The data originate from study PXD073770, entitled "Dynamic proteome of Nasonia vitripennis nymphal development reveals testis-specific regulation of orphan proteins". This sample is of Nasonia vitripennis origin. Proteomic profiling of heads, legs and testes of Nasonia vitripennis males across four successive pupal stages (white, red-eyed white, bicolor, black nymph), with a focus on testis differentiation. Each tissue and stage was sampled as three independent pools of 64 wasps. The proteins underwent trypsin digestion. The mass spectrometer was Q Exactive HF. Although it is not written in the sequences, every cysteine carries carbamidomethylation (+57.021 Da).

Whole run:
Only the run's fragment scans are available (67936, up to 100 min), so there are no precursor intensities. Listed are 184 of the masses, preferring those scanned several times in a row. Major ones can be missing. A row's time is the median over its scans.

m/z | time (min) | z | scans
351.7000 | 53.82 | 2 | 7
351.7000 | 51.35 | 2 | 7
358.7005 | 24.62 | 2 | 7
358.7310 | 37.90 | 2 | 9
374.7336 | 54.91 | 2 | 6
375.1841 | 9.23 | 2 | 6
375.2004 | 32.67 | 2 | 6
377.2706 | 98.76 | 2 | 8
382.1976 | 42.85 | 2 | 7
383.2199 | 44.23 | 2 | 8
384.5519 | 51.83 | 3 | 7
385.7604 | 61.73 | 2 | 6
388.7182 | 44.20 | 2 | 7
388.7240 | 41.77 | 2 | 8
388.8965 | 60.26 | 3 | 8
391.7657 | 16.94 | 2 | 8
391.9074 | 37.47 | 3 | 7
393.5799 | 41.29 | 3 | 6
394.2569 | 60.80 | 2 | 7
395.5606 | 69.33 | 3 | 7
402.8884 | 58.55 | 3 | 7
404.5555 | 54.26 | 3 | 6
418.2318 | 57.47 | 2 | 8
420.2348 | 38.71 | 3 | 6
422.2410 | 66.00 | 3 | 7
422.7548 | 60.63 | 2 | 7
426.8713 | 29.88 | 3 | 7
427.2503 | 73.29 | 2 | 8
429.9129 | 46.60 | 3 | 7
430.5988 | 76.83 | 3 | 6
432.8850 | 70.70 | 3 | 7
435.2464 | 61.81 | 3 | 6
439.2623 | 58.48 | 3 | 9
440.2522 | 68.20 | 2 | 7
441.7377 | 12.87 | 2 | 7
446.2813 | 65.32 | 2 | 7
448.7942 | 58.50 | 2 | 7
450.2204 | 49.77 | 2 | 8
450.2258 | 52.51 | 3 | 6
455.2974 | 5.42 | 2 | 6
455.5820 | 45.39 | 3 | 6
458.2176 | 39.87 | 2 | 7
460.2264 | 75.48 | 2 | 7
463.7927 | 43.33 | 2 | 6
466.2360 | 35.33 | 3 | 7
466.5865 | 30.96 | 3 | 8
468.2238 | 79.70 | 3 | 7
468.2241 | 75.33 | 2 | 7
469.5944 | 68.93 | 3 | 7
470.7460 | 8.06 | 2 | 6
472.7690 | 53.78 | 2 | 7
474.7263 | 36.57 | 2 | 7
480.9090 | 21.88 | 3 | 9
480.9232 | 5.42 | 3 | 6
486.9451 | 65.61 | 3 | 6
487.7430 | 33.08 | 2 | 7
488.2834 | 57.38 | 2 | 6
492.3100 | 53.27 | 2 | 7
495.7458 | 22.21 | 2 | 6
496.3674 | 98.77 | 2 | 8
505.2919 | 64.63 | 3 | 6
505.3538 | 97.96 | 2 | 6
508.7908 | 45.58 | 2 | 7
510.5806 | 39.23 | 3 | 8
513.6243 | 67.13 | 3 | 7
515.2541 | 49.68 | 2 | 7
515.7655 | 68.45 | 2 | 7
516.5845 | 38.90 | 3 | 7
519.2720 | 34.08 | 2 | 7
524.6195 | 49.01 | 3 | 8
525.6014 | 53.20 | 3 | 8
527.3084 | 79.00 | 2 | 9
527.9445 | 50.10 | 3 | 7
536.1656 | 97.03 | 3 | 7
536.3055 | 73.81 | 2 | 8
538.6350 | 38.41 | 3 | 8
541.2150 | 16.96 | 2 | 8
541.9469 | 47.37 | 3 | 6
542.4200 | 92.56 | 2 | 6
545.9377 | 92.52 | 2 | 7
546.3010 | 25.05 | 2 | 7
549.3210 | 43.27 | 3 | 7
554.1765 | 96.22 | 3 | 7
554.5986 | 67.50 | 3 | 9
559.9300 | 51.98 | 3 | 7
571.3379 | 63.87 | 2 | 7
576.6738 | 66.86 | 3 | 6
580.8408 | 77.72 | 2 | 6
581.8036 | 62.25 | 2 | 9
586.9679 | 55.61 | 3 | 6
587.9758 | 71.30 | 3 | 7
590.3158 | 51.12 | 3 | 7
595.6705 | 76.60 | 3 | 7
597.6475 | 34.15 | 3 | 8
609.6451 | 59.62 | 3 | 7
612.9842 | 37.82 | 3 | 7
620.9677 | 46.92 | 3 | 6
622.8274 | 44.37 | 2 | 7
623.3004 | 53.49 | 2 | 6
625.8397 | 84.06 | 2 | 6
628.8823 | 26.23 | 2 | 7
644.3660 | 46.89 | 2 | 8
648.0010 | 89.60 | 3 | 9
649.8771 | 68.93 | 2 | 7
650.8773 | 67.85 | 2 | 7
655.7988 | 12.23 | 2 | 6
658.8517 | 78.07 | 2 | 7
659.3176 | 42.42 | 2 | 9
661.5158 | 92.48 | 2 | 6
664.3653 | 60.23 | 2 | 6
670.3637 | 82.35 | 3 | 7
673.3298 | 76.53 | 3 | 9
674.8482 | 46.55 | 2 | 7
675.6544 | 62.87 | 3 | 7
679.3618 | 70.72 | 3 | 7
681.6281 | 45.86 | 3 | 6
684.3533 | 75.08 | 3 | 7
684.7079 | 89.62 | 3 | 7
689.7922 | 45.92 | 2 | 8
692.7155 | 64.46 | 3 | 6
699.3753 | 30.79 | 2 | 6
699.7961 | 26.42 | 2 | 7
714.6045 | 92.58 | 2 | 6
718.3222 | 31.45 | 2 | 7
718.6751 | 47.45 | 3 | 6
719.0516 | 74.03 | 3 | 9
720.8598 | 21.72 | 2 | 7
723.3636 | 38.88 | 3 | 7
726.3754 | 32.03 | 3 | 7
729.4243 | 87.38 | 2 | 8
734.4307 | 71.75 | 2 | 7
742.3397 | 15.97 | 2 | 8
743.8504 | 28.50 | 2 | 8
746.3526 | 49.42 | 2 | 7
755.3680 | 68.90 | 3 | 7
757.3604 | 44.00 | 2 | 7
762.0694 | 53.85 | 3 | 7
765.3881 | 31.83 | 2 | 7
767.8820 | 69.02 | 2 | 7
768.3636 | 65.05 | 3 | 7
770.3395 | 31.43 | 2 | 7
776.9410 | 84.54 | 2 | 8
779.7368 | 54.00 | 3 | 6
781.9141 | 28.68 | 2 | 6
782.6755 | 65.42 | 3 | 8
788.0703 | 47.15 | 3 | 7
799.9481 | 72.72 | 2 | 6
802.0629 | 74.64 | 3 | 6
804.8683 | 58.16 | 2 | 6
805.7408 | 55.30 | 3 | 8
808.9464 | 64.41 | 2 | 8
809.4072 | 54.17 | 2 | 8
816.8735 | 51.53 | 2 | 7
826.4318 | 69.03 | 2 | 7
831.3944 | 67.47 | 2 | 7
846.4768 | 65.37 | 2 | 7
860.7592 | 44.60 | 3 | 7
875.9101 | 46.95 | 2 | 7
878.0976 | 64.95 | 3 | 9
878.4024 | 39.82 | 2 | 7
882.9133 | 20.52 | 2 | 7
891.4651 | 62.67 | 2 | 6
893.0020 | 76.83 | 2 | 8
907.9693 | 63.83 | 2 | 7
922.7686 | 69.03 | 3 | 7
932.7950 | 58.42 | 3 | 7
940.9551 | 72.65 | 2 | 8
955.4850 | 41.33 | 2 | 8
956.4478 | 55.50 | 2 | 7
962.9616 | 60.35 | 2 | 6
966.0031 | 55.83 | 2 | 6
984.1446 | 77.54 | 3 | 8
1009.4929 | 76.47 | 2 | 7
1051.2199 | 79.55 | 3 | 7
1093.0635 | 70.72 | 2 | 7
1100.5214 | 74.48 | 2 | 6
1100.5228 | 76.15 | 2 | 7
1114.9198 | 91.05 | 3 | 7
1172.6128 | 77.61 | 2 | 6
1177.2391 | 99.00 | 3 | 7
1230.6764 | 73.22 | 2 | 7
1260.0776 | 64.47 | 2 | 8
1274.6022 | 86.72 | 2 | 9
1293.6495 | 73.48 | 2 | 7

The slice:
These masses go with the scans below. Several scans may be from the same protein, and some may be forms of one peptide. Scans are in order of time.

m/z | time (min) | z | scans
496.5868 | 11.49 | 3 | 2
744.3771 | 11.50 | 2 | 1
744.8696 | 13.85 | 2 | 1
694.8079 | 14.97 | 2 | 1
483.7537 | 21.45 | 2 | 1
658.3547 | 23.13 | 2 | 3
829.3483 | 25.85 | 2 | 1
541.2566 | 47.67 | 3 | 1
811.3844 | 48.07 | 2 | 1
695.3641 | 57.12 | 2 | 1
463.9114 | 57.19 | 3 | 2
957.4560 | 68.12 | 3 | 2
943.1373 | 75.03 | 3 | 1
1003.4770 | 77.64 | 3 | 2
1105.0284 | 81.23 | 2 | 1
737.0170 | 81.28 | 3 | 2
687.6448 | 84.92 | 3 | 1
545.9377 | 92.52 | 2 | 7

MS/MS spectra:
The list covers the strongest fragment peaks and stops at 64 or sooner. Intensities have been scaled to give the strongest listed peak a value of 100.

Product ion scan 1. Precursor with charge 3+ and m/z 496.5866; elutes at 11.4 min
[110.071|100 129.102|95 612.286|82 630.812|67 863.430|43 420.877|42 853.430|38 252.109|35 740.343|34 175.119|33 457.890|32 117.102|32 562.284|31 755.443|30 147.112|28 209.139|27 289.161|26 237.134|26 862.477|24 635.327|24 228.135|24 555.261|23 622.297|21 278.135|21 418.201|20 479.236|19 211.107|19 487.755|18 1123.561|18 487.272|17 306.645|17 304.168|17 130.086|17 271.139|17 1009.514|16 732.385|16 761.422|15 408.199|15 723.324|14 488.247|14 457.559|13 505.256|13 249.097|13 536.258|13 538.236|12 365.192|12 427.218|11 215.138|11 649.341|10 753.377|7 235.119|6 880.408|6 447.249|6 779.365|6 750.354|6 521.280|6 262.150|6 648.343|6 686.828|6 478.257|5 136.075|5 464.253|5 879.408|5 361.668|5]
What it could be:
1. VQHNGVLQGHENR (very strong, 99%)
Source protein: Guanine nucleotide-binding protein subunit beta-2 (100117548, A0A7M7G6Y5)
Assignments:
ion	m/z
immonium H	110.071
y1	175.119
b2-NH3	211.107
b2	228.135
int HN	252.109
int NGV	271.139
y4++	278.135
y2	289.161
y5++	306.645
y6-H2O++	361.668
b3	365.192
int HNGV	408.199
y3	418.201
y11+++	420.877
y7++	427.218
b4	479.236
y9++	505.256
b5	536.258
y4-NH3	538.236
y4	555.261
y10++	562.284
y5	612.286
y11-NH3++	622.297
y11++	630.812
b6	635.327
y6-NH3	723.324
y6	740.343
y7	853.430
y9	1009.514
y10	1123.561

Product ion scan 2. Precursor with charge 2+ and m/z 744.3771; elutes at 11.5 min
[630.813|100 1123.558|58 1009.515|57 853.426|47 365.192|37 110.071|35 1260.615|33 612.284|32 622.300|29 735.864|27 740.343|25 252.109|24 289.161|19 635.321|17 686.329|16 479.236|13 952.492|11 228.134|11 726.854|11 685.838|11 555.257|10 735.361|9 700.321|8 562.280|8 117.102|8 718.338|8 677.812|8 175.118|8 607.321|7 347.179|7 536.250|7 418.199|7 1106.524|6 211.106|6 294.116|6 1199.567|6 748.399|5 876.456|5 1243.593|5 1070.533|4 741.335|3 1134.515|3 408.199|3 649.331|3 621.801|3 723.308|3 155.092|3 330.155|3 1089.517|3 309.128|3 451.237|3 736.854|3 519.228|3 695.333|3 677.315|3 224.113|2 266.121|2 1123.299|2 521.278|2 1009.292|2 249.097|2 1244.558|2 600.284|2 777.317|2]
The same neutral mass as scan 1, at another charge and at about the same time. The peaks in common include that scan's y4, y5, y6, y7, y9, y10, y10++ and y11++.
What it could be:
1. VQHNGVLQGHENR (very strong, 99%)
Source protein: Guanine nucleotide-binding protein subunit beta-2 (100117548, A0A7M7G6Y5)
Assignments:
ion	m/z
immonium H	110.071
y1	175.118
b2-NH3	211.106
int HN-CO	224.113
b2	228.134
int HN	252.109
y2	289.161
int HNG	309.128
b3-H2O	347.179
b3	365.192
int HNGV	408.199
y3	418.199
a4	451.237
b4	479.236
b5-NH3	519.228
b5	536.250
y4	555.257
y10++	562.280
y5	612.284
y11-H2O++	621.801
y11-NH3++	622.300
y11++	630.813
b6	635.321
y12-H2O++	685.838
y12-NH3++	686.329
y6-NH3	723.308
precursor-H2O++	735.361
precursor-NH3++	735.864
y6	740.343
b7	748.399
y7	853.426
b8	876.456
y8	952.492
y9	1009.515
b10	1070.533
y10-NH3	1106.524
y10	1123.558
y11-NH3	1243.593
y11	1260.615

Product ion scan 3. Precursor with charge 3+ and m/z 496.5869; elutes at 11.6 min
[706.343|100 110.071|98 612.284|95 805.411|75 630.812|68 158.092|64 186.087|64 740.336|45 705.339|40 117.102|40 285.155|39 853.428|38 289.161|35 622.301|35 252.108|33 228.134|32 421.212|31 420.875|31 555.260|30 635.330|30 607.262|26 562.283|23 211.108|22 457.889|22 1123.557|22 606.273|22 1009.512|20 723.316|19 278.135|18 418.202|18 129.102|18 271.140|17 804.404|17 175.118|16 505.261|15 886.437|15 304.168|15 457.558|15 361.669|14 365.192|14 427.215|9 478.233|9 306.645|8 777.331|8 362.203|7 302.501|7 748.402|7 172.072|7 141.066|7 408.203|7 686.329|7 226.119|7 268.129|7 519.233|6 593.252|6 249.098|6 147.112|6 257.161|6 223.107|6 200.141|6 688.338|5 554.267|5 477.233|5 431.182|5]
The same neutral mass as scan 2, in a different charge state and at about the same time. Shared peaks include scan 2's y4, y5, y6, y7, y9, y10, y10++ and y11++.
What it could be:
1. VQHNGVLQGHENR (very strong, 99%)
Source protein: Guanine nucleotide-binding protein subunit beta-2 (100117548, A0A7M7G6Y5)
Assignments:
ion	m/z
immonium H	110.071
y1-NH3	158.092
int NG	172.072
y1	175.118
a2	200.141
b2-NH3	211.108
b2	228.134
int HN	252.108
int NGV	271.140
y4++	278.135
y2	289.161
y5++	306.645
y6-H2O++	361.669
b3	365.192
y3	418.202
y11+++	420.875
y11+++ M+1	421.212
y7++	427.215
y9++	505.261
b5-NH3	519.233
y4	555.260
y10++	562.283
y5	612.284
y11-NH3++	622.301
y11++	630.812
b6	635.330
y12-NH3++	686.329
y6-NH3	723.316
y6	740.336
b7	748.402
y7	853.428
y9	1009.512
y10	1123.557
Further peaks fit a co-eluting peptide: NAVVEDSQK (2+, m/z 495.25): y1 147.112, b2 186.087, b3 285.155, y3 362.203, y4 477.233, y5 606.273, y6 705.339, y7 804.404

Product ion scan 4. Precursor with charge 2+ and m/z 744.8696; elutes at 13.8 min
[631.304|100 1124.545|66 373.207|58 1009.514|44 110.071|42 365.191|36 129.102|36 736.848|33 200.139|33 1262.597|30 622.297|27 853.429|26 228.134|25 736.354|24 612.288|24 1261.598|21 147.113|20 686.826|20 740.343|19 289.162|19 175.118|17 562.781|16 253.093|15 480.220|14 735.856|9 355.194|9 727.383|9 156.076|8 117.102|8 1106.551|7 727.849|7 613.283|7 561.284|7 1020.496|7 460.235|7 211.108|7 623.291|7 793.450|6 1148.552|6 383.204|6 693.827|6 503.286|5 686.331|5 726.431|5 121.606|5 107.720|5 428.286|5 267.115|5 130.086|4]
Against scan 2, this peptide measures about 0.98 Da heavier. Shared peaks include that scan's b2, b3, y1, y2, y5, y6, y7 and y9. Shifted by that mass, divided by the ion's charge: that scan's b4 to 480.220, y10 to 1124.545, y10++ to 562.781, y11 to 1261.598, y11++ to 631.304.
What it could be:
1. VQHN(deam)GVLQGHENR (very strong, 99%)
Source protein: Guanine nucleotide-binding protein subunit beta-2 (100117548, A0A7M7G6Y5)
Assignments:
ion	m/z
immonium H	110.071
y1	175.118
a2	200.139
b2-NH3	211.108
b2	228.134
int HN(deam)	253.093
y2	289.162
b3	365.191
b4	480.220
y10++	562.781
y5	612.288
y11-H2O++	622.297
y11++	631.304
y12-H2O++	686.331
y12-NH3++	686.826
precursor-H2O++	735.856
precursor-NH3++	736.354
y6	740.343
y7	853.429
y9	1009.514
y10	1124.545
y11	1261.598
y11 M+1	1262.597

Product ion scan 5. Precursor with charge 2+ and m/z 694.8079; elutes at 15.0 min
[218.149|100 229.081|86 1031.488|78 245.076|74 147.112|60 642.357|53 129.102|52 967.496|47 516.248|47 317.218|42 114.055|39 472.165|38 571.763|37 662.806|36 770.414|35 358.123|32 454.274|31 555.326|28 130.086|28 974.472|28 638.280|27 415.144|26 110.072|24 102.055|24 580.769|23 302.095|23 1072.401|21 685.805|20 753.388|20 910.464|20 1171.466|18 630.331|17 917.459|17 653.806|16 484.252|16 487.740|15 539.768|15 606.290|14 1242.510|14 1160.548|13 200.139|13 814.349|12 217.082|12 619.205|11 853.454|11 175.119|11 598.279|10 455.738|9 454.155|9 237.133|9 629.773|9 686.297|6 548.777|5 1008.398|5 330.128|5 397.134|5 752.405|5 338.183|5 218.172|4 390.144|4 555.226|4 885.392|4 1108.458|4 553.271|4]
What it could be:
1. (ac)-ADEGGM(ox)QSTHVAK (very strong, 99%)
Source protein: MARVEL domain-containing protein (A0A7M7QJ25)
Assignments:
ion	m/z
immonium E	102.055
immonium H	110.072
b1	114.055
y1-H2O	129.102
y1-NH3	130.086
y1	147.112
y2-H2O	200.139
int DE-CO	217.082
y2	218.149
b2	229.081
int HV	237.133
int DE	245.076
int DEG	302.095
y3	317.218
a3	330.128
int THV	338.183
b3	358.123
int GGM(ox)Q	390.144
b4-H2O	397.134
b4	415.144
b5-H2O	454.155
y4	454.274
y9-CH4SO++	455.738
b5	472.165
y10-CH4SO++	484.252
y9++	487.740
y10++	516.248
y5	555.326
y11-H2O++	571.763
y11++	580.769
b6	619.205
y12-NH3++	629.773
y12++	638.280
y6	642.357
precursor-CH4SO++	662.806
precursor-H2O++	685.805
precursor-NH3++	686.297
y7-H2O	752.405
y7-NH3	753.388
y7	770.414
y8-CH4SO	853.454
y8	917.459
y10-CH4SO	967.496
y9	974.472
b10-CH4SO	1008.398
y10	1031.488
b10	1072.401
y11	1160.548
b11	1171.466
b12	1242.510

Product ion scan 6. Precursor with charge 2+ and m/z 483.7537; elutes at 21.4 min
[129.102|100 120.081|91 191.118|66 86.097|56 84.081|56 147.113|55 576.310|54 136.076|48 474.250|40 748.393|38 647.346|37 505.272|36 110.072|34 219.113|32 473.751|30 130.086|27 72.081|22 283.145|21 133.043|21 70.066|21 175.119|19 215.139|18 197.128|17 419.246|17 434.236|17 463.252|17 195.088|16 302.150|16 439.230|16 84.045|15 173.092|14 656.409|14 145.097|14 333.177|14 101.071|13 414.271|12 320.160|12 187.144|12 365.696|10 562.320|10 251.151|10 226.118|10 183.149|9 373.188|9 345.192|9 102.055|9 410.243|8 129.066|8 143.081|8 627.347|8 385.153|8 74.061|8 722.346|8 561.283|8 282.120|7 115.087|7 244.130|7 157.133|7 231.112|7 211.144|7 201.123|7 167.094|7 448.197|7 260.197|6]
What it could be:
1. AFTAAASTAR (very strong, 99%)
Source protein: Large ribosomal subunit protein mL37 (100120662, A0A7M6UN81)
Assignments:
ion	m/z
immonium T	74.061
immonium F	120.081
y1	175.119
a2	191.118
b2	219.113
int TAA-H2O	226.118
int TAA	244.130
b3-H2O	302.150
b3	320.160
y8-H2O++	365.696
b4-H2O	373.188
y4	434.236
y9-H2O++	439.230
y5	505.272
y6	576.310
y7	647.346
y8	748.393

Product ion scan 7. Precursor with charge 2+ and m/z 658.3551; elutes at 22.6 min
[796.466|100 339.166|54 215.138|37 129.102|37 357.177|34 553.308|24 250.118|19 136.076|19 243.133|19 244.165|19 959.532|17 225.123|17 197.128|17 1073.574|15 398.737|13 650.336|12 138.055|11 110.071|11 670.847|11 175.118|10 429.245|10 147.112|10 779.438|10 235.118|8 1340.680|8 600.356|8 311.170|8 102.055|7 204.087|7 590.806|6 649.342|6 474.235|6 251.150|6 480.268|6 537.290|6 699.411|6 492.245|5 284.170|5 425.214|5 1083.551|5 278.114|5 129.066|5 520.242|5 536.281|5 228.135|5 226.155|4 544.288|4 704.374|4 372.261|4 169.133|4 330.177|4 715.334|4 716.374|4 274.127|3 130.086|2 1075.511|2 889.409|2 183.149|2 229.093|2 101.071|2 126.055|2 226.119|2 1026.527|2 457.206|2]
What it could be:
1. ELNYPVNNKPK (very strong, 99%)
Source protein: Bis(5'-nucleosyl)-tetraphosphatase [asymmetrical] (100117701, A0A7M7G8E6)
Assignments:
ion	m/z
a1	102.055
y1-H2O	129.102
y1-NH3	130.086
immonium Y	136.076
y1	147.112
int PV-CO	169.133
int PV	197.128
a2	215.138
b2-H2O	225.123
y2-H2O	226.155
int LN	228.135
int NN	229.093
b2	243.133
y2	244.165
int NY-CO	250.118
int NY	278.114
int PVN	311.170
b3-H2O	339.166
b3	357.177
y3	372.261
y7++	398.737
int PVNN	425.214
int NYPV	474.235
y8++	480.268
a4	492.245
b4	520.242
y9++	537.290
int PVNNK	553.308
precursor-H2O++	649.342
y6	699.411
y7-NH3	779.438
y7	796.466
y8	959.532
y9	1073.574

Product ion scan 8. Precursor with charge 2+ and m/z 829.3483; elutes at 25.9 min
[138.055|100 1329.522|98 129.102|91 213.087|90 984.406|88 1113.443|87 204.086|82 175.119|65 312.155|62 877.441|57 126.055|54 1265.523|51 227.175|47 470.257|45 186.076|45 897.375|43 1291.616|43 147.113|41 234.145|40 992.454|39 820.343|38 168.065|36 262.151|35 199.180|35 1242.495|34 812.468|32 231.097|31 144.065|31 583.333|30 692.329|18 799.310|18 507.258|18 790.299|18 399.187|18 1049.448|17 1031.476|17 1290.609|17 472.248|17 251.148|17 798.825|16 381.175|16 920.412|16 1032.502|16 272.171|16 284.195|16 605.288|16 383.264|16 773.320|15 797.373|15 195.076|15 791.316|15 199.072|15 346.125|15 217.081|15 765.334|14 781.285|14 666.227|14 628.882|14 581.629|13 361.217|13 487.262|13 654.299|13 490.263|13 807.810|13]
What it could be: unidentified
A peptide near this m/z would explain some peaks: ETVSEESDQM(ox)CLSK (2+, m/z 829.85): y1 147.113, b2 231.097, y2 234.145, y4 507.258, y5 654.299, y7 897.375, y8 984.406, y10 1242.495, y11 1329.522

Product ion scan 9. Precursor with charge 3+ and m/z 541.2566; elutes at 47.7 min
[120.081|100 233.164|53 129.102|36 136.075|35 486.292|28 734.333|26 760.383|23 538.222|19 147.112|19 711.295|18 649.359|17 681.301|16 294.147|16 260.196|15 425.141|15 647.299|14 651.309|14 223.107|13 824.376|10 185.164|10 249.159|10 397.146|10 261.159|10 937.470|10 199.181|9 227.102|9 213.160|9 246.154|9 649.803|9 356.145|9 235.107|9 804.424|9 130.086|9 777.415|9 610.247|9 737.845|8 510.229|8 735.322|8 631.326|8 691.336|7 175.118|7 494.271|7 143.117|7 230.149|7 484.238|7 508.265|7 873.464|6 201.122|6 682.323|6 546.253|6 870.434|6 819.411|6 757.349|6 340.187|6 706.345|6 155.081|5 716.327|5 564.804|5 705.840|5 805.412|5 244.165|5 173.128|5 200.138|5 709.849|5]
What it could be:
1. FLDDGHLITGSGDM(ox)K (very strong, 99%)
Source protein: Guanine nucleotide-binding protein subunit beta-2 (100117548, A0A7M7G6Y5)
Assignments:
ion	m/z
immonium F	120.081
y1-H2O	129.102
y1-NH3	130.086
y1	147.112
y2-CH4SO	230.149
a2	233.164
b2	261.159
y2	294.147
int DDGH	425.141
y6-CH4SO	546.253
y6	610.247
y7-CH4SO	647.299
y13++	681.301
y14-CH4SO++	705.840
y14-CH4SO++ M+1	706.345
y7	711.295
y14++	737.845
y8-CH4SO	760.383
y8	824.376
y9-CH4SO	873.464
y9	937.470

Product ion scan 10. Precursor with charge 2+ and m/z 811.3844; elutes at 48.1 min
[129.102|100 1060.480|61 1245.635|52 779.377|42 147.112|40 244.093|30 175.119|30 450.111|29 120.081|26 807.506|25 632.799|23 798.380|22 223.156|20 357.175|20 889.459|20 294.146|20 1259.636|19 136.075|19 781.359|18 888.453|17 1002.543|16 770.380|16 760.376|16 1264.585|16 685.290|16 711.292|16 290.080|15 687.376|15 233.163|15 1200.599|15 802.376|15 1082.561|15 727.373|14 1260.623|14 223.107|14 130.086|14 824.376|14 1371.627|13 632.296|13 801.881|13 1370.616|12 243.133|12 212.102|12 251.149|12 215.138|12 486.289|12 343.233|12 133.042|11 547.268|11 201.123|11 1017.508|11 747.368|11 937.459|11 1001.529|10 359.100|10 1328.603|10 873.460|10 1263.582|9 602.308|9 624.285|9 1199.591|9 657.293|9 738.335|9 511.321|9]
Same neutral mass as scan 9, at another charge and at about the same time. Shared peaks include that scan's y1, y2, y7, y8 and y9.
What it could be:
1. FLDDGHLITGSGDM(ox)K (strong, 90%)
Source protein: Guanine nucleotide-binding protein subunit beta-2 (100117548, A0A7M7G6Y5)
Assignments:
ion	m/z
immonium F	120.081
y1-H2O	129.102
y1-NH3	130.086
y1	147.112
a2	233.163
y2	294.146
a6	657.293
b6	685.290
y7	711.292
y8-CH4SO	760.376
a7	770.380
precursor-CH4SO++	779.377
b7	798.380
precursor-H2O++	802.376
y8	824.376
y9-CH4SO	873.460
y9	937.459
b13	1328.603

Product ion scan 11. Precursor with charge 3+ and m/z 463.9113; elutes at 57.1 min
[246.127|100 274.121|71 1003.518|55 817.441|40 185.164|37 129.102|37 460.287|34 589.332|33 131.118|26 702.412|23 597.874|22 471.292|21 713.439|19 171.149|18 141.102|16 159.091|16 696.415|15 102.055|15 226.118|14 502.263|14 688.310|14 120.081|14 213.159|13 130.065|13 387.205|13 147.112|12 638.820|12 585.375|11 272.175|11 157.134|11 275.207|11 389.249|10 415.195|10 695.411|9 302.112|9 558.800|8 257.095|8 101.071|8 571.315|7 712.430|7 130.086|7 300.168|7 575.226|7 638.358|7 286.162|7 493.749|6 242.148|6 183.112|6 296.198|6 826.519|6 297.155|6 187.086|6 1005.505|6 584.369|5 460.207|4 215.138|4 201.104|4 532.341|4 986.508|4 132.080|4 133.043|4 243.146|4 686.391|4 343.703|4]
What it could be:
1. ICIWDLEANKK (very strong, 99%)
Source protein: Guanine nucleotide-binding protein subunit beta-2 (100117548, A0A7M7G6Y5)
Assignments:
ion	m/z
immonium E	102.055
y1-H2O	129.102
y1-NH3	130.086
immonium C(cam)	133.043
y1	147.112
immonium W	159.091
int NK	243.146
a2	246.127
int IW-CO	272.175
b2	274.121
y2	275.207
y5-H2O++	286.162
int IW	300.168
int WD	302.112
b3	387.205
y3	389.249
int IWD	415.195
y4	460.287
y8-NH3++	493.749
y8++	502.263
y9++	558.800
y5-H2O	571.315
int CIWD	575.226
y5	589.332
y10++	638.820
b5	688.310
y6	702.412
y7	817.441
y8	1003.518

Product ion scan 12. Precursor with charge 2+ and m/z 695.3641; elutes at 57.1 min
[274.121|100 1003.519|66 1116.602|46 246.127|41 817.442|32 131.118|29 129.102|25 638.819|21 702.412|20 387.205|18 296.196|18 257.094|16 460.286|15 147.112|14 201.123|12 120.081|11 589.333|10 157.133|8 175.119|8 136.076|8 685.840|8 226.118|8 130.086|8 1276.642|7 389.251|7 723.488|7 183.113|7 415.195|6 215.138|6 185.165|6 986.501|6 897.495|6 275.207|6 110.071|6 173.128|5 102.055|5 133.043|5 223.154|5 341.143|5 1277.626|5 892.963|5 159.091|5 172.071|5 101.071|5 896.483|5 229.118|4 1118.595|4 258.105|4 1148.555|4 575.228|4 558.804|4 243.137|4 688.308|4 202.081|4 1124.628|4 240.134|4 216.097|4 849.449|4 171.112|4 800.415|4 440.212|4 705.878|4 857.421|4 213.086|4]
The same neutral mass as scan 11, in a different charge state and at about the same time. Shared peaks include scan 11's y3, y4, y5, y6, y7, y8, y9++ and y10++.
What it could be:
1. ICIWDLEANKK (very strong, 99%)
Source protein: Guanine nucleotide-binding protein subunit beta-2 (100117548, A0A7M7G6Y5)
Assignments:
ion	m/z
immonium E	102.055
y1-H2O	129.102
y1-NH3	130.086
immonium C(cam)	133.043
y1	147.112
immonium W	159.091
int DL-CO	201.123
int DL	229.118
a2	246.127
b2	274.121
y2	275.207
b3	387.205
y3	389.251
int IWD	415.195
y4	460.286
y9++	558.804
int CIWD	575.228
y5	589.333
y10++	638.819
b5	688.308
y6	702.412
y7-NH3	800.415
y7	817.442
y8-NH3	986.501
y8	1003.519
y9	1116.602
y10	1276.642

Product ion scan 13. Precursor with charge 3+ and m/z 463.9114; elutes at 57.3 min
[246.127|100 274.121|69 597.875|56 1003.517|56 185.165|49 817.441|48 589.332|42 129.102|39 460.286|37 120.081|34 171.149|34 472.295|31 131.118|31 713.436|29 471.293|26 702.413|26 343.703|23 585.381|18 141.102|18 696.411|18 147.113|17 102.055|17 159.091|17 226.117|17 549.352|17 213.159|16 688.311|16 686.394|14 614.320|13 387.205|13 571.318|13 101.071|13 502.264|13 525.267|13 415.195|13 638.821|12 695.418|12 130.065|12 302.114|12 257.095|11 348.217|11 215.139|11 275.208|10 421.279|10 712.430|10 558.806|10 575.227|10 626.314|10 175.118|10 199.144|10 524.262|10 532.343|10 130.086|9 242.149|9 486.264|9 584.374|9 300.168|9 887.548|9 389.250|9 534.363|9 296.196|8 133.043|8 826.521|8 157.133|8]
The same precursor as scan 11 and at about the same time. Recurring here: scan 11's y4, y5, y6, y7, y8, y8++, y9++ and y10++.
What it could be:
1. ICIWDLEANKK (very strong, 99%)
Source protein: Guanine nucleotide-binding protein subunit beta-2 (100117548, A0A7M7G6Y5)
Assignments:
ion	m/z
immonium E	102.055
y1-H2O	129.102
y1-NH3	130.086
immonium C(cam)	133.043
y1	147.113
immonium W	159.091
a2	246.127
b2	274.121
y2	275.208
int IW	300.168
int WD	302.114
b3	387.205
y3	389.250
int IWD	415.195
y4	460.286
y8++	502.264
y9++	558.806
y5-H2O	571.318
int CIWD	575.227
y5	589.332
y10++	638.821
b5	688.311
y6	702.413
y7	817.441
y8	1003.517

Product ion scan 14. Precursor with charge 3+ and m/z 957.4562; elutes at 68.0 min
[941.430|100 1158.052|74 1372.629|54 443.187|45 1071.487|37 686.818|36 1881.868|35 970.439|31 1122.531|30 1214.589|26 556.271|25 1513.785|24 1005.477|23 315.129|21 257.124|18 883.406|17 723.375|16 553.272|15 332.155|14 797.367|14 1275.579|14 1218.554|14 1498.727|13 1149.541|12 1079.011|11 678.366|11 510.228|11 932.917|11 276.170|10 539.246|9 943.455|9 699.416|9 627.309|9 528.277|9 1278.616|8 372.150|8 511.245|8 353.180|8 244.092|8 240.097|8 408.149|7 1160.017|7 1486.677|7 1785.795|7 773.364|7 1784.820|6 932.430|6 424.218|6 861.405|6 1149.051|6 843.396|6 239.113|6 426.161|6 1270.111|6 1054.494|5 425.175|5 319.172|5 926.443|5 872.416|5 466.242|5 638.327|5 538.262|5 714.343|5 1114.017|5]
What it could be:
1. ADQQIASFKPPNSNPGFTSCGLSFSGR (very strong, 99%)
Source protein: Guanine nucleotide-binding protein subunit beta-2 (100117548, A0A7M7G6Y5)
Assignments:
ion	m/z
int DQ	244.092
int QQ	257.124
int FK	276.170
b3	315.129
y3	319.172
int DQQ	372.150
b4-H2O	425.175
b4-NH3	426.161
b4	443.187
y4	466.242
int PPNSN	510.228
a5	528.277
b5-H2O	538.262
b5-NH3	539.246
y5	553.272
b5	556.271
b6	627.309
y13++	686.818
b7	714.343
y7	723.375
b8-H2O	843.396
b8	861.405
y8	883.406
y18-H2O++	932.430
y18-NH3++	932.917
y18++	941.430
y9	970.439
y19++	1005.477
y10	1071.487
y20++	1079.011
y21-NH3++	1114.017
y21++	1122.531
y22-NH3++	1149.541
y22++	1158.052
y23++	1214.589
y11	1218.554
y24-NH3++	1270.111
y12	1275.579
y24++	1278.616
y13	1372.629
y14	1486.677
b14	1498.727
y18	1881.868

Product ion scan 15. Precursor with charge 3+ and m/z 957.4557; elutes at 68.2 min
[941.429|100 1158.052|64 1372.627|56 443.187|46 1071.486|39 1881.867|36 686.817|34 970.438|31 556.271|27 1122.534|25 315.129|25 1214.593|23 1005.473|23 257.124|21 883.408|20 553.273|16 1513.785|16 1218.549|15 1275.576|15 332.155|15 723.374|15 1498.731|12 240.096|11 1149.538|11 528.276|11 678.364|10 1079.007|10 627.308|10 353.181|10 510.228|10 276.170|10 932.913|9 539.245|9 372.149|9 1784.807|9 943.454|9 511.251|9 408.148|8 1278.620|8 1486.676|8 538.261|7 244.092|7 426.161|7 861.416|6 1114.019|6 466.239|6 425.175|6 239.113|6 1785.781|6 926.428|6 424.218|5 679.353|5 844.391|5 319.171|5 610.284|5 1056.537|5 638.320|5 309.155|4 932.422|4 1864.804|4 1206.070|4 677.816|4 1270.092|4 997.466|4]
Same precursor as scan 14 and at about the same time. The peaks in common include scan 14's y18, y18++, y19++, y20++, y21++, y22++, y23++ and y24++.
What it could be:
1. ADQQIASFKPPNSNPGFTSCGLSFSGR (very strong, 99%)
Source protein: Guanine nucleotide-binding protein subunit beta-2 (100117548, A0A7M7G6Y5)
Assignments:
ion	m/z
int DQ	244.092
int QQ	257.124
int FK	276.170
int PPN	309.155
b3	315.129
y3	319.171
y7-H2O++	353.181
int DQQ	372.149
b4-H2O	425.175
b4-NH3	426.161
b4	443.187
y4	466.239
int PPNSN	510.228
a5	528.276
b5-H2O	538.261
b5-NH3	539.245
y5	553.273
b5	556.271
b6-NH3	610.284
b6	627.308
y13-H2O++	677.816
y13++	686.817
y7	723.374
y16++	844.391
b8	861.416
y8	883.408
y18-H2O++	932.422
y18-NH3++	932.913
y18++	941.429
y9	970.438
y19++	1005.473
y10	1071.486
y20++	1079.007
y21-NH3++	1114.019
y21++	1122.534
y22-NH3++	1149.538
y22++	1158.052
y23-NH3++	1206.070
y23++	1214.593
y11	1218.549
y24-NH3++	1270.092
y12	1275.576
y24++	1278.620
y13	1372.627
y14	1486.676
b14	1498.731
y17	1784.807
y18-NH3	1864.804
y18	1881.867

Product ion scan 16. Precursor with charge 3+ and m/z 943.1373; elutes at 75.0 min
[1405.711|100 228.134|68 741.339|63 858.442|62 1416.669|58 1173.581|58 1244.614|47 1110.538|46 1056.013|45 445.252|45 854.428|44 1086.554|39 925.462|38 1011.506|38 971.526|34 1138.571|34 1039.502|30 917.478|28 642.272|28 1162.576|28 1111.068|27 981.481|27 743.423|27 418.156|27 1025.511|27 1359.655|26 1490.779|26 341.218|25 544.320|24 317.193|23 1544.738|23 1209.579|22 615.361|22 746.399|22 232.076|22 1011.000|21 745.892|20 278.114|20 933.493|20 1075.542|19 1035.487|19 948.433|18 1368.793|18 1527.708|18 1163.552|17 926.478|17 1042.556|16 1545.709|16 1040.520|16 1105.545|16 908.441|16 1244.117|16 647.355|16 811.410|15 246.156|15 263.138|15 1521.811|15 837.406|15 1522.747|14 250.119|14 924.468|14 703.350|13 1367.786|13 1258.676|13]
What it could be:
1. LNLYNVGGYENGKPVVEGYNPEVFR (very strong, 99%)
Source protein: Large ribosomal subunit protein mL37 (100120662, A0A7M6UN81)
Assignments:
ion	m/z
b2	228.134
int GGY	278.114
b3	341.218
y5	647.355
y12++	703.350
y16-H2O++	908.441
y16++	917.478
y7	924.468
y8	981.481
b19-NH3++	1025.511
y19++	1056.013
y20++	1105.545
y9	1110.538
y21++	1162.576
y10	1209.579
y22++	1244.117
b23-H2O++	1244.614
y12	1405.711

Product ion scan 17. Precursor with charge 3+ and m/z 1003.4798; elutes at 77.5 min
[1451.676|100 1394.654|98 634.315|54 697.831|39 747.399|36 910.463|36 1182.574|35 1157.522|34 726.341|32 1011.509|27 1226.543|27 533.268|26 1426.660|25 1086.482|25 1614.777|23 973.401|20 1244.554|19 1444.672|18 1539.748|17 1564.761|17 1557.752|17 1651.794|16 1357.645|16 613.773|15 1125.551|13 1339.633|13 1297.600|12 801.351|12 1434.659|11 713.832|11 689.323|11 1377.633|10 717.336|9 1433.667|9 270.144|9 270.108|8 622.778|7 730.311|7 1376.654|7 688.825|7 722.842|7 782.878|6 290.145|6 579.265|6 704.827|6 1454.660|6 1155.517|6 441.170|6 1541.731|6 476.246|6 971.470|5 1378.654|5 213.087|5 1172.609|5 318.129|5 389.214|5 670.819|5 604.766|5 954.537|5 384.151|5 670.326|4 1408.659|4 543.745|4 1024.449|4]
What it could be:
1. TTDFAGHAGDIASLSLGPDGNTYITGSVDR (very strong, 99%)
Source protein: Guanine nucleotide-binding protein subunit beta-2 (100117548, A0A7M7G6Y5)
Assignments:
ion	m/z
int PD	213.087
int GPD	270.108
y2	290.145
b3	318.129
int PDGN	384.151
y3	389.214
y4	476.246
y5	533.268
b11++	543.745
b12++	579.265
b13-H2O++	613.773
b13++	622.778
y6	634.315
y13-H2O++	688.825
y13-NH3++	689.323
y13++	697.831
b15-H2O++	713.832
y14-H2O++	717.336
b15++	722.842
y14++	726.341
b7	730.311
y7	747.399
y15++	782.878
b8	801.351
y8	910.463
b10	973.401
y9	1011.509
b11	1086.482
y10	1125.551
b12	1157.522
y11	1182.574
b13-H2O	1226.543
b13	1244.554
y12	1297.600
b14-H2O	1339.633
b14	1357.645
y13-H2O	1376.654
y13-NH3	1377.633
y13	1394.654
b29-H2O++	1408.659
b15-H2O	1426.660
y14-H2O	1433.667
y14-NH3	1434.659
b15	1444.672
y14	1451.676
b16-H2O	1539.748
b16	1557.752
y15	1564.761
b17	1614.777
y16	1651.794

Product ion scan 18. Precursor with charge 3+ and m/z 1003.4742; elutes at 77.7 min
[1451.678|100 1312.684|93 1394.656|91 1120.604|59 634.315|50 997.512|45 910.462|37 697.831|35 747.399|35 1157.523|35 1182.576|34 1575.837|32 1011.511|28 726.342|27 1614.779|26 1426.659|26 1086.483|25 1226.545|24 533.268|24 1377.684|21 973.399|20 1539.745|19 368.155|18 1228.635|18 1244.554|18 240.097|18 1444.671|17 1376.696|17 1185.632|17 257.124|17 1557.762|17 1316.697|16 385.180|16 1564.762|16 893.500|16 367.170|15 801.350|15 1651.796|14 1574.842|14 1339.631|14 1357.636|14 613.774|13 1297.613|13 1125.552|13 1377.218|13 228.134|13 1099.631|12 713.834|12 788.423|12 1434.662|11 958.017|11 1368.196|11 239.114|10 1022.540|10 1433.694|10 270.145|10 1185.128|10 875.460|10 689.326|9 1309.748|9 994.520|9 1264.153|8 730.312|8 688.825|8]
The same precursor as scan 17 and at about the same time. Recurring here: scan 17's y11, y12, y13, y13++, y14, y14++, y15 and y16.
What it could be:
1. TTDFAGHAGDIASLSLGPDGNTYITGSVDR (strong, 90%)
Source protein: Guanine nucleotide-binding protein subunit beta-2 (100117548, A0A7M7G6Y5)
Assignments:
ion	m/z
y5	533.268
b13-H2O++	613.774
y6	634.315
y13-H2O++	688.825
y13-H2O++ M+1	689.326
y13++	697.831
b15-H2O++	713.834
y14++	726.342
b7	730.312
y7	747.399
b8	801.350
y8	910.462
b10	973.399
y9	1011.511
b11	1086.483
y10	1125.552
b12	1157.523
y11	1182.576
b13-H2O	1226.545
b13	1244.554
y12	1297.613
b14-H2O	1339.631
b14	1357.636
y13	1394.656
b15-H2O	1426.659
y14-NH3	1434.662
b15	1444.671
y14	1451.678
b16-H2O	1539.745
b16	1557.762
y15	1564.762
b17	1614.779
y16	1651.796

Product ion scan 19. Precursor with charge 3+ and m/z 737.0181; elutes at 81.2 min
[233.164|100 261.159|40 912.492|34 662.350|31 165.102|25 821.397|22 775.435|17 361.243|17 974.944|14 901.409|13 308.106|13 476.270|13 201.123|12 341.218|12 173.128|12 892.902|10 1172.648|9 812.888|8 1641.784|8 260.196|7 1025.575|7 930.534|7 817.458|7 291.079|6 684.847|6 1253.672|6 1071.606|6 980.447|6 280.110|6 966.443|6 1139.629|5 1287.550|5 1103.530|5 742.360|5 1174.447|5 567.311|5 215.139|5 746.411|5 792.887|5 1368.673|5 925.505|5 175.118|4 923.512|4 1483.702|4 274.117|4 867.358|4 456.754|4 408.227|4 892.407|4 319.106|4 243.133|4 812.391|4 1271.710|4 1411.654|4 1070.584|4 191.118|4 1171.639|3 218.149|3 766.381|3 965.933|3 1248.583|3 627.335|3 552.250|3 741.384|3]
What it could be:
1. FIFCGTDDNNIHIWDTLK (very strong, 99%)
Source protein: Guanine nucleotide-binding protein subunit beta-2 (100117548, A0A7M7G6Y5)
Assignments:
ion	m/z
int TL	215.139
a2	233.164
y2	260.196
b2	261.159
int FC-CO	280.110
int FC	308.106
int CGT	319.106
y3	361.243
b3	408.227
y7++	456.754
y4	476.270
y10++	627.335
y5	662.350
y11++	684.847
y12++	742.360
y6	775.435
y13++	792.887
y14-H2O++	812.391
y14-NH3++	812.888
y14++	821.397
y15-H2O++	892.407
y15-NH3++	892.902
y15++	901.409
y7	912.492
y16-H2O++	965.933
y16-H2O++ M+1	966.443
y16++	974.944
y8	1025.575
y9	1139.629
y10	1253.672
y12	1483.702
y14	1641.784

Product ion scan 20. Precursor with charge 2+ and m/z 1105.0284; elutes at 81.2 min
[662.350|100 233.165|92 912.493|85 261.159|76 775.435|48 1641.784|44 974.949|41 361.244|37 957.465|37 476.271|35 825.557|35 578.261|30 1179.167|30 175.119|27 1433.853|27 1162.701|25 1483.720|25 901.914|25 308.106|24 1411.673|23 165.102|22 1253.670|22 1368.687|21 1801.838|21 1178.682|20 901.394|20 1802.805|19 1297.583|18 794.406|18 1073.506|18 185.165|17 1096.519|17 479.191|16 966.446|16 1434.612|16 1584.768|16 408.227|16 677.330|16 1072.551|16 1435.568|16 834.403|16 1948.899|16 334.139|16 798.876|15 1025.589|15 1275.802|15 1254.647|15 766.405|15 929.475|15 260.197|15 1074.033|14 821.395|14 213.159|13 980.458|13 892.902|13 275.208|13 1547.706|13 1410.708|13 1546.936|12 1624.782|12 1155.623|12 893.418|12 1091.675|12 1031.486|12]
Same neutral mass as scan 19, at another charge and at about the same time. The peaks in common include that scan's y6, y7, y8, y10, y12, y14, y14++ and y16++.
What it could be:
1. FIFCGTDDNNIHIWDTLK (very strong, 99%)
Source protein: Guanine nucleotide-binding protein subunit beta-2 (100117548, A0A7M7G6Y5)
Assignments:
ion	m/z
a2	233.165
y2	260.197
b2	261.159
int FC	308.106
y3	361.244
b3	408.227
y4	476.271
y5	662.350
y6	775.435
y14++	821.395
y15-NH3++	892.902
y7	912.493
y16-NH3++	966.446
y16++	974.949
y8	1025.589
y17++	1031.486
precursor-NH3++	1096.519
y10	1253.670
y11	1368.687
b12	1434.612
y12	1483.720
b13	1547.706
y13	1584.768
y14-NH3	1624.782
y14	1641.784
y15	1801.838
y16	1948.899

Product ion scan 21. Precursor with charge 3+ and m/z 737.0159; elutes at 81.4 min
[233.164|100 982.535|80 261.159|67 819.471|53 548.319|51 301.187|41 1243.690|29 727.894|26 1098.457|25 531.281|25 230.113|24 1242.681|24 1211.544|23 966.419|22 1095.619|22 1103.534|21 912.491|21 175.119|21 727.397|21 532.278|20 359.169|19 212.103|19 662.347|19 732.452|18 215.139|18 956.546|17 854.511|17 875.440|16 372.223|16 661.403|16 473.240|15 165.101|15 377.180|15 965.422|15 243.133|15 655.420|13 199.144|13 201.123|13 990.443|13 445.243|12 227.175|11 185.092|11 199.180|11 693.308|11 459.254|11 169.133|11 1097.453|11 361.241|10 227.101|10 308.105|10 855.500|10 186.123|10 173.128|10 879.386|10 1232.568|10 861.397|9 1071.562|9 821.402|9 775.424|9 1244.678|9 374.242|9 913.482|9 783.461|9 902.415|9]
Same precursor as scan 19 and at about the same time. The peaks in common include scan 19's b2, y3, y5, y6, y7 and y14++.
What it could be:
1. FIFCGTDDNNIHIWDTLK (strong, 90%)
Source protein: Guanine nucleotide-binding protein subunit beta-2 (100117548, A0A7M7G6Y5)
Assignments:
ion	m/z
a2	233.164
b2	261.159
y3	361.241
y4-NH3	459.254
y5	662.347
y6	775.424
y14++	821.402
y7	912.491
b16-H2O++	966.419

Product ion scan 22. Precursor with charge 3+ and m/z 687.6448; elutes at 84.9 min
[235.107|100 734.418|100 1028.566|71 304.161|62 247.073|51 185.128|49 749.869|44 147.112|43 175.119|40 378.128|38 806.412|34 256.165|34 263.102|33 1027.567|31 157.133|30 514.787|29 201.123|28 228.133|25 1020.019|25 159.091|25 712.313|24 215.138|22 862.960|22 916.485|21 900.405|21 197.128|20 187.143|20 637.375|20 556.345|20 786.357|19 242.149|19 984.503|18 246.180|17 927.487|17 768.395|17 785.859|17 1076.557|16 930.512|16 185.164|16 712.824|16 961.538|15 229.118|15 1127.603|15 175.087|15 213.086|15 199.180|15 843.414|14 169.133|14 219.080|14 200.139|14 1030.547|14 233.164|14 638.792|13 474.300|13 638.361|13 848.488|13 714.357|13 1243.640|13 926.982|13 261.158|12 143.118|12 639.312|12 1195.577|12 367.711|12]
What it could be:
1. DFDLFFGGPHCPFDYVK (very strong, 99%)
Source protein: CUB domain-containing protein (A0A7M7H3B3)
Assignments:
ion	m/z
y1	147.112
a2	235.107
y2	246.180
b2	263.102
b3	378.128
y11++	638.792
y6	768.395
y13++	785.859
y13++ M+1	786.357

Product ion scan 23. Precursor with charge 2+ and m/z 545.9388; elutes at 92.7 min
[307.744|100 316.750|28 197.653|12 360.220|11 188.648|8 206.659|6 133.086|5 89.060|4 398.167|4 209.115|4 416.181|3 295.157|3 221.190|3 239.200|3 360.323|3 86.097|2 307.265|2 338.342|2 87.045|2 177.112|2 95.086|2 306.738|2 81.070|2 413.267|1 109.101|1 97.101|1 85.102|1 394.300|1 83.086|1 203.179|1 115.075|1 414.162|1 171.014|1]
What it could be: not identified

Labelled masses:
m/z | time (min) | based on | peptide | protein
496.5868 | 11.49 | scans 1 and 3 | VQHNGVLQGHENR | Guanine nucleotide-binding protein subunit beta-2 (A0A7M7G6Y5)
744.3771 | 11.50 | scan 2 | VQHNGVLQGHENR | Guanine nucleotide-binding protein subunit beta-2 (A0A7M7G6Y5)
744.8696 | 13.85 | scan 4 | VQHN(deam)GVLQGHENR | Guanine nucleotide-binding protein subunit beta-2 (A0A7M7G6Y5)
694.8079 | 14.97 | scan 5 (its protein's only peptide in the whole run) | (ac)-ADEGGM(ox)QSTHVAK | MARVEL domain-containing protein (A0A7M7QJ25) (rests on one peptide)
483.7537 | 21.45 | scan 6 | AFTAAASTAR | Large ribosomal subunit protein mL37 (A0A7M6UN81)
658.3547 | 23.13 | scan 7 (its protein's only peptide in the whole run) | ELNYPVNNKPK | Bis(5'-nucleosyl)-tetraphosphatase [asymmetrical] (A0A7M7G8E6) (rests on one peptide)
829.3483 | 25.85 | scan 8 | unlabelled | -
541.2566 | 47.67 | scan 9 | FLDDGHLITGSGDM(ox)K | Guanine nucleotide-binding protein subunit beta-2 (A0A7M7G6Y5)
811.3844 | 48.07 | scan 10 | FLDDGHLITGSGDM(ox)K | Guanine nucleotide-binding protein subunit beta-2 (A0A7M7G6Y5)
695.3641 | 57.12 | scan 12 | ICIWDLEANKK | Guanine nucleotide-binding protein subunit beta-2 (A0A7M7G6Y5)
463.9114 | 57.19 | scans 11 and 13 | ICIWDLEANKK | Guanine nucleotide-binding protein subunit beta-2 (A0A7M7G6Y5)
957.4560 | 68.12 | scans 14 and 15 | ADQQIASFKPPNSNPGFTSCGLSFSGR | Guanine nucleotide-binding protein subunit beta-2 (A0A7M7G6Y5)
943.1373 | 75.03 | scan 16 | LNLYNVGGYENGKPVVEGYNPEVFR | Large ribosomal subunit protein mL37 (A0A7M6UN81)
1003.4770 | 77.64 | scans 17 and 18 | TTDFAGHAGDIASLSLGPDGNTYITGSVDR | Guanine nucleotide-binding protein subunit beta-2 (A0A7M7G6Y5)
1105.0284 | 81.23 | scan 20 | FIFCGTDDNNIHIWDTLK | Guanine nucleotide-binding protein subunit beta-2 (A0A7M7G6Y5)
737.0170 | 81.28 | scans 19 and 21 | FIFCGTDDNNIHIWDTLK | Guanine nucleotide-binding protein subunit beta-2 (A0A7M7G6Y5)
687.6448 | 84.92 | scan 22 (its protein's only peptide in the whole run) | DFDLFFGGPHCPFDYVK | CUB domain-containing protein (A0A7M7H3B3) (rests on one peptide)
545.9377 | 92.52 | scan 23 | unlabelled | -

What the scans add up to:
- Scans 1, 2, 3, 4, 9, 10, 11, 12, 13, 14, 15, 17, 18, 19, 20 and 21: 6 peptides of Guanine nucleotide-binding protein subunit beta-2 (100117548, A0A7M7G6Y5). These scans cover residues 157-212 and 263-320 of its 346 residues.
- Scans 6 and 16: 2 peptides of Large ribosomal subunit protein mL37 (100120662, A0A7M6UN81). These scans cover residues 319-328 and 382-406 of its 415 residues.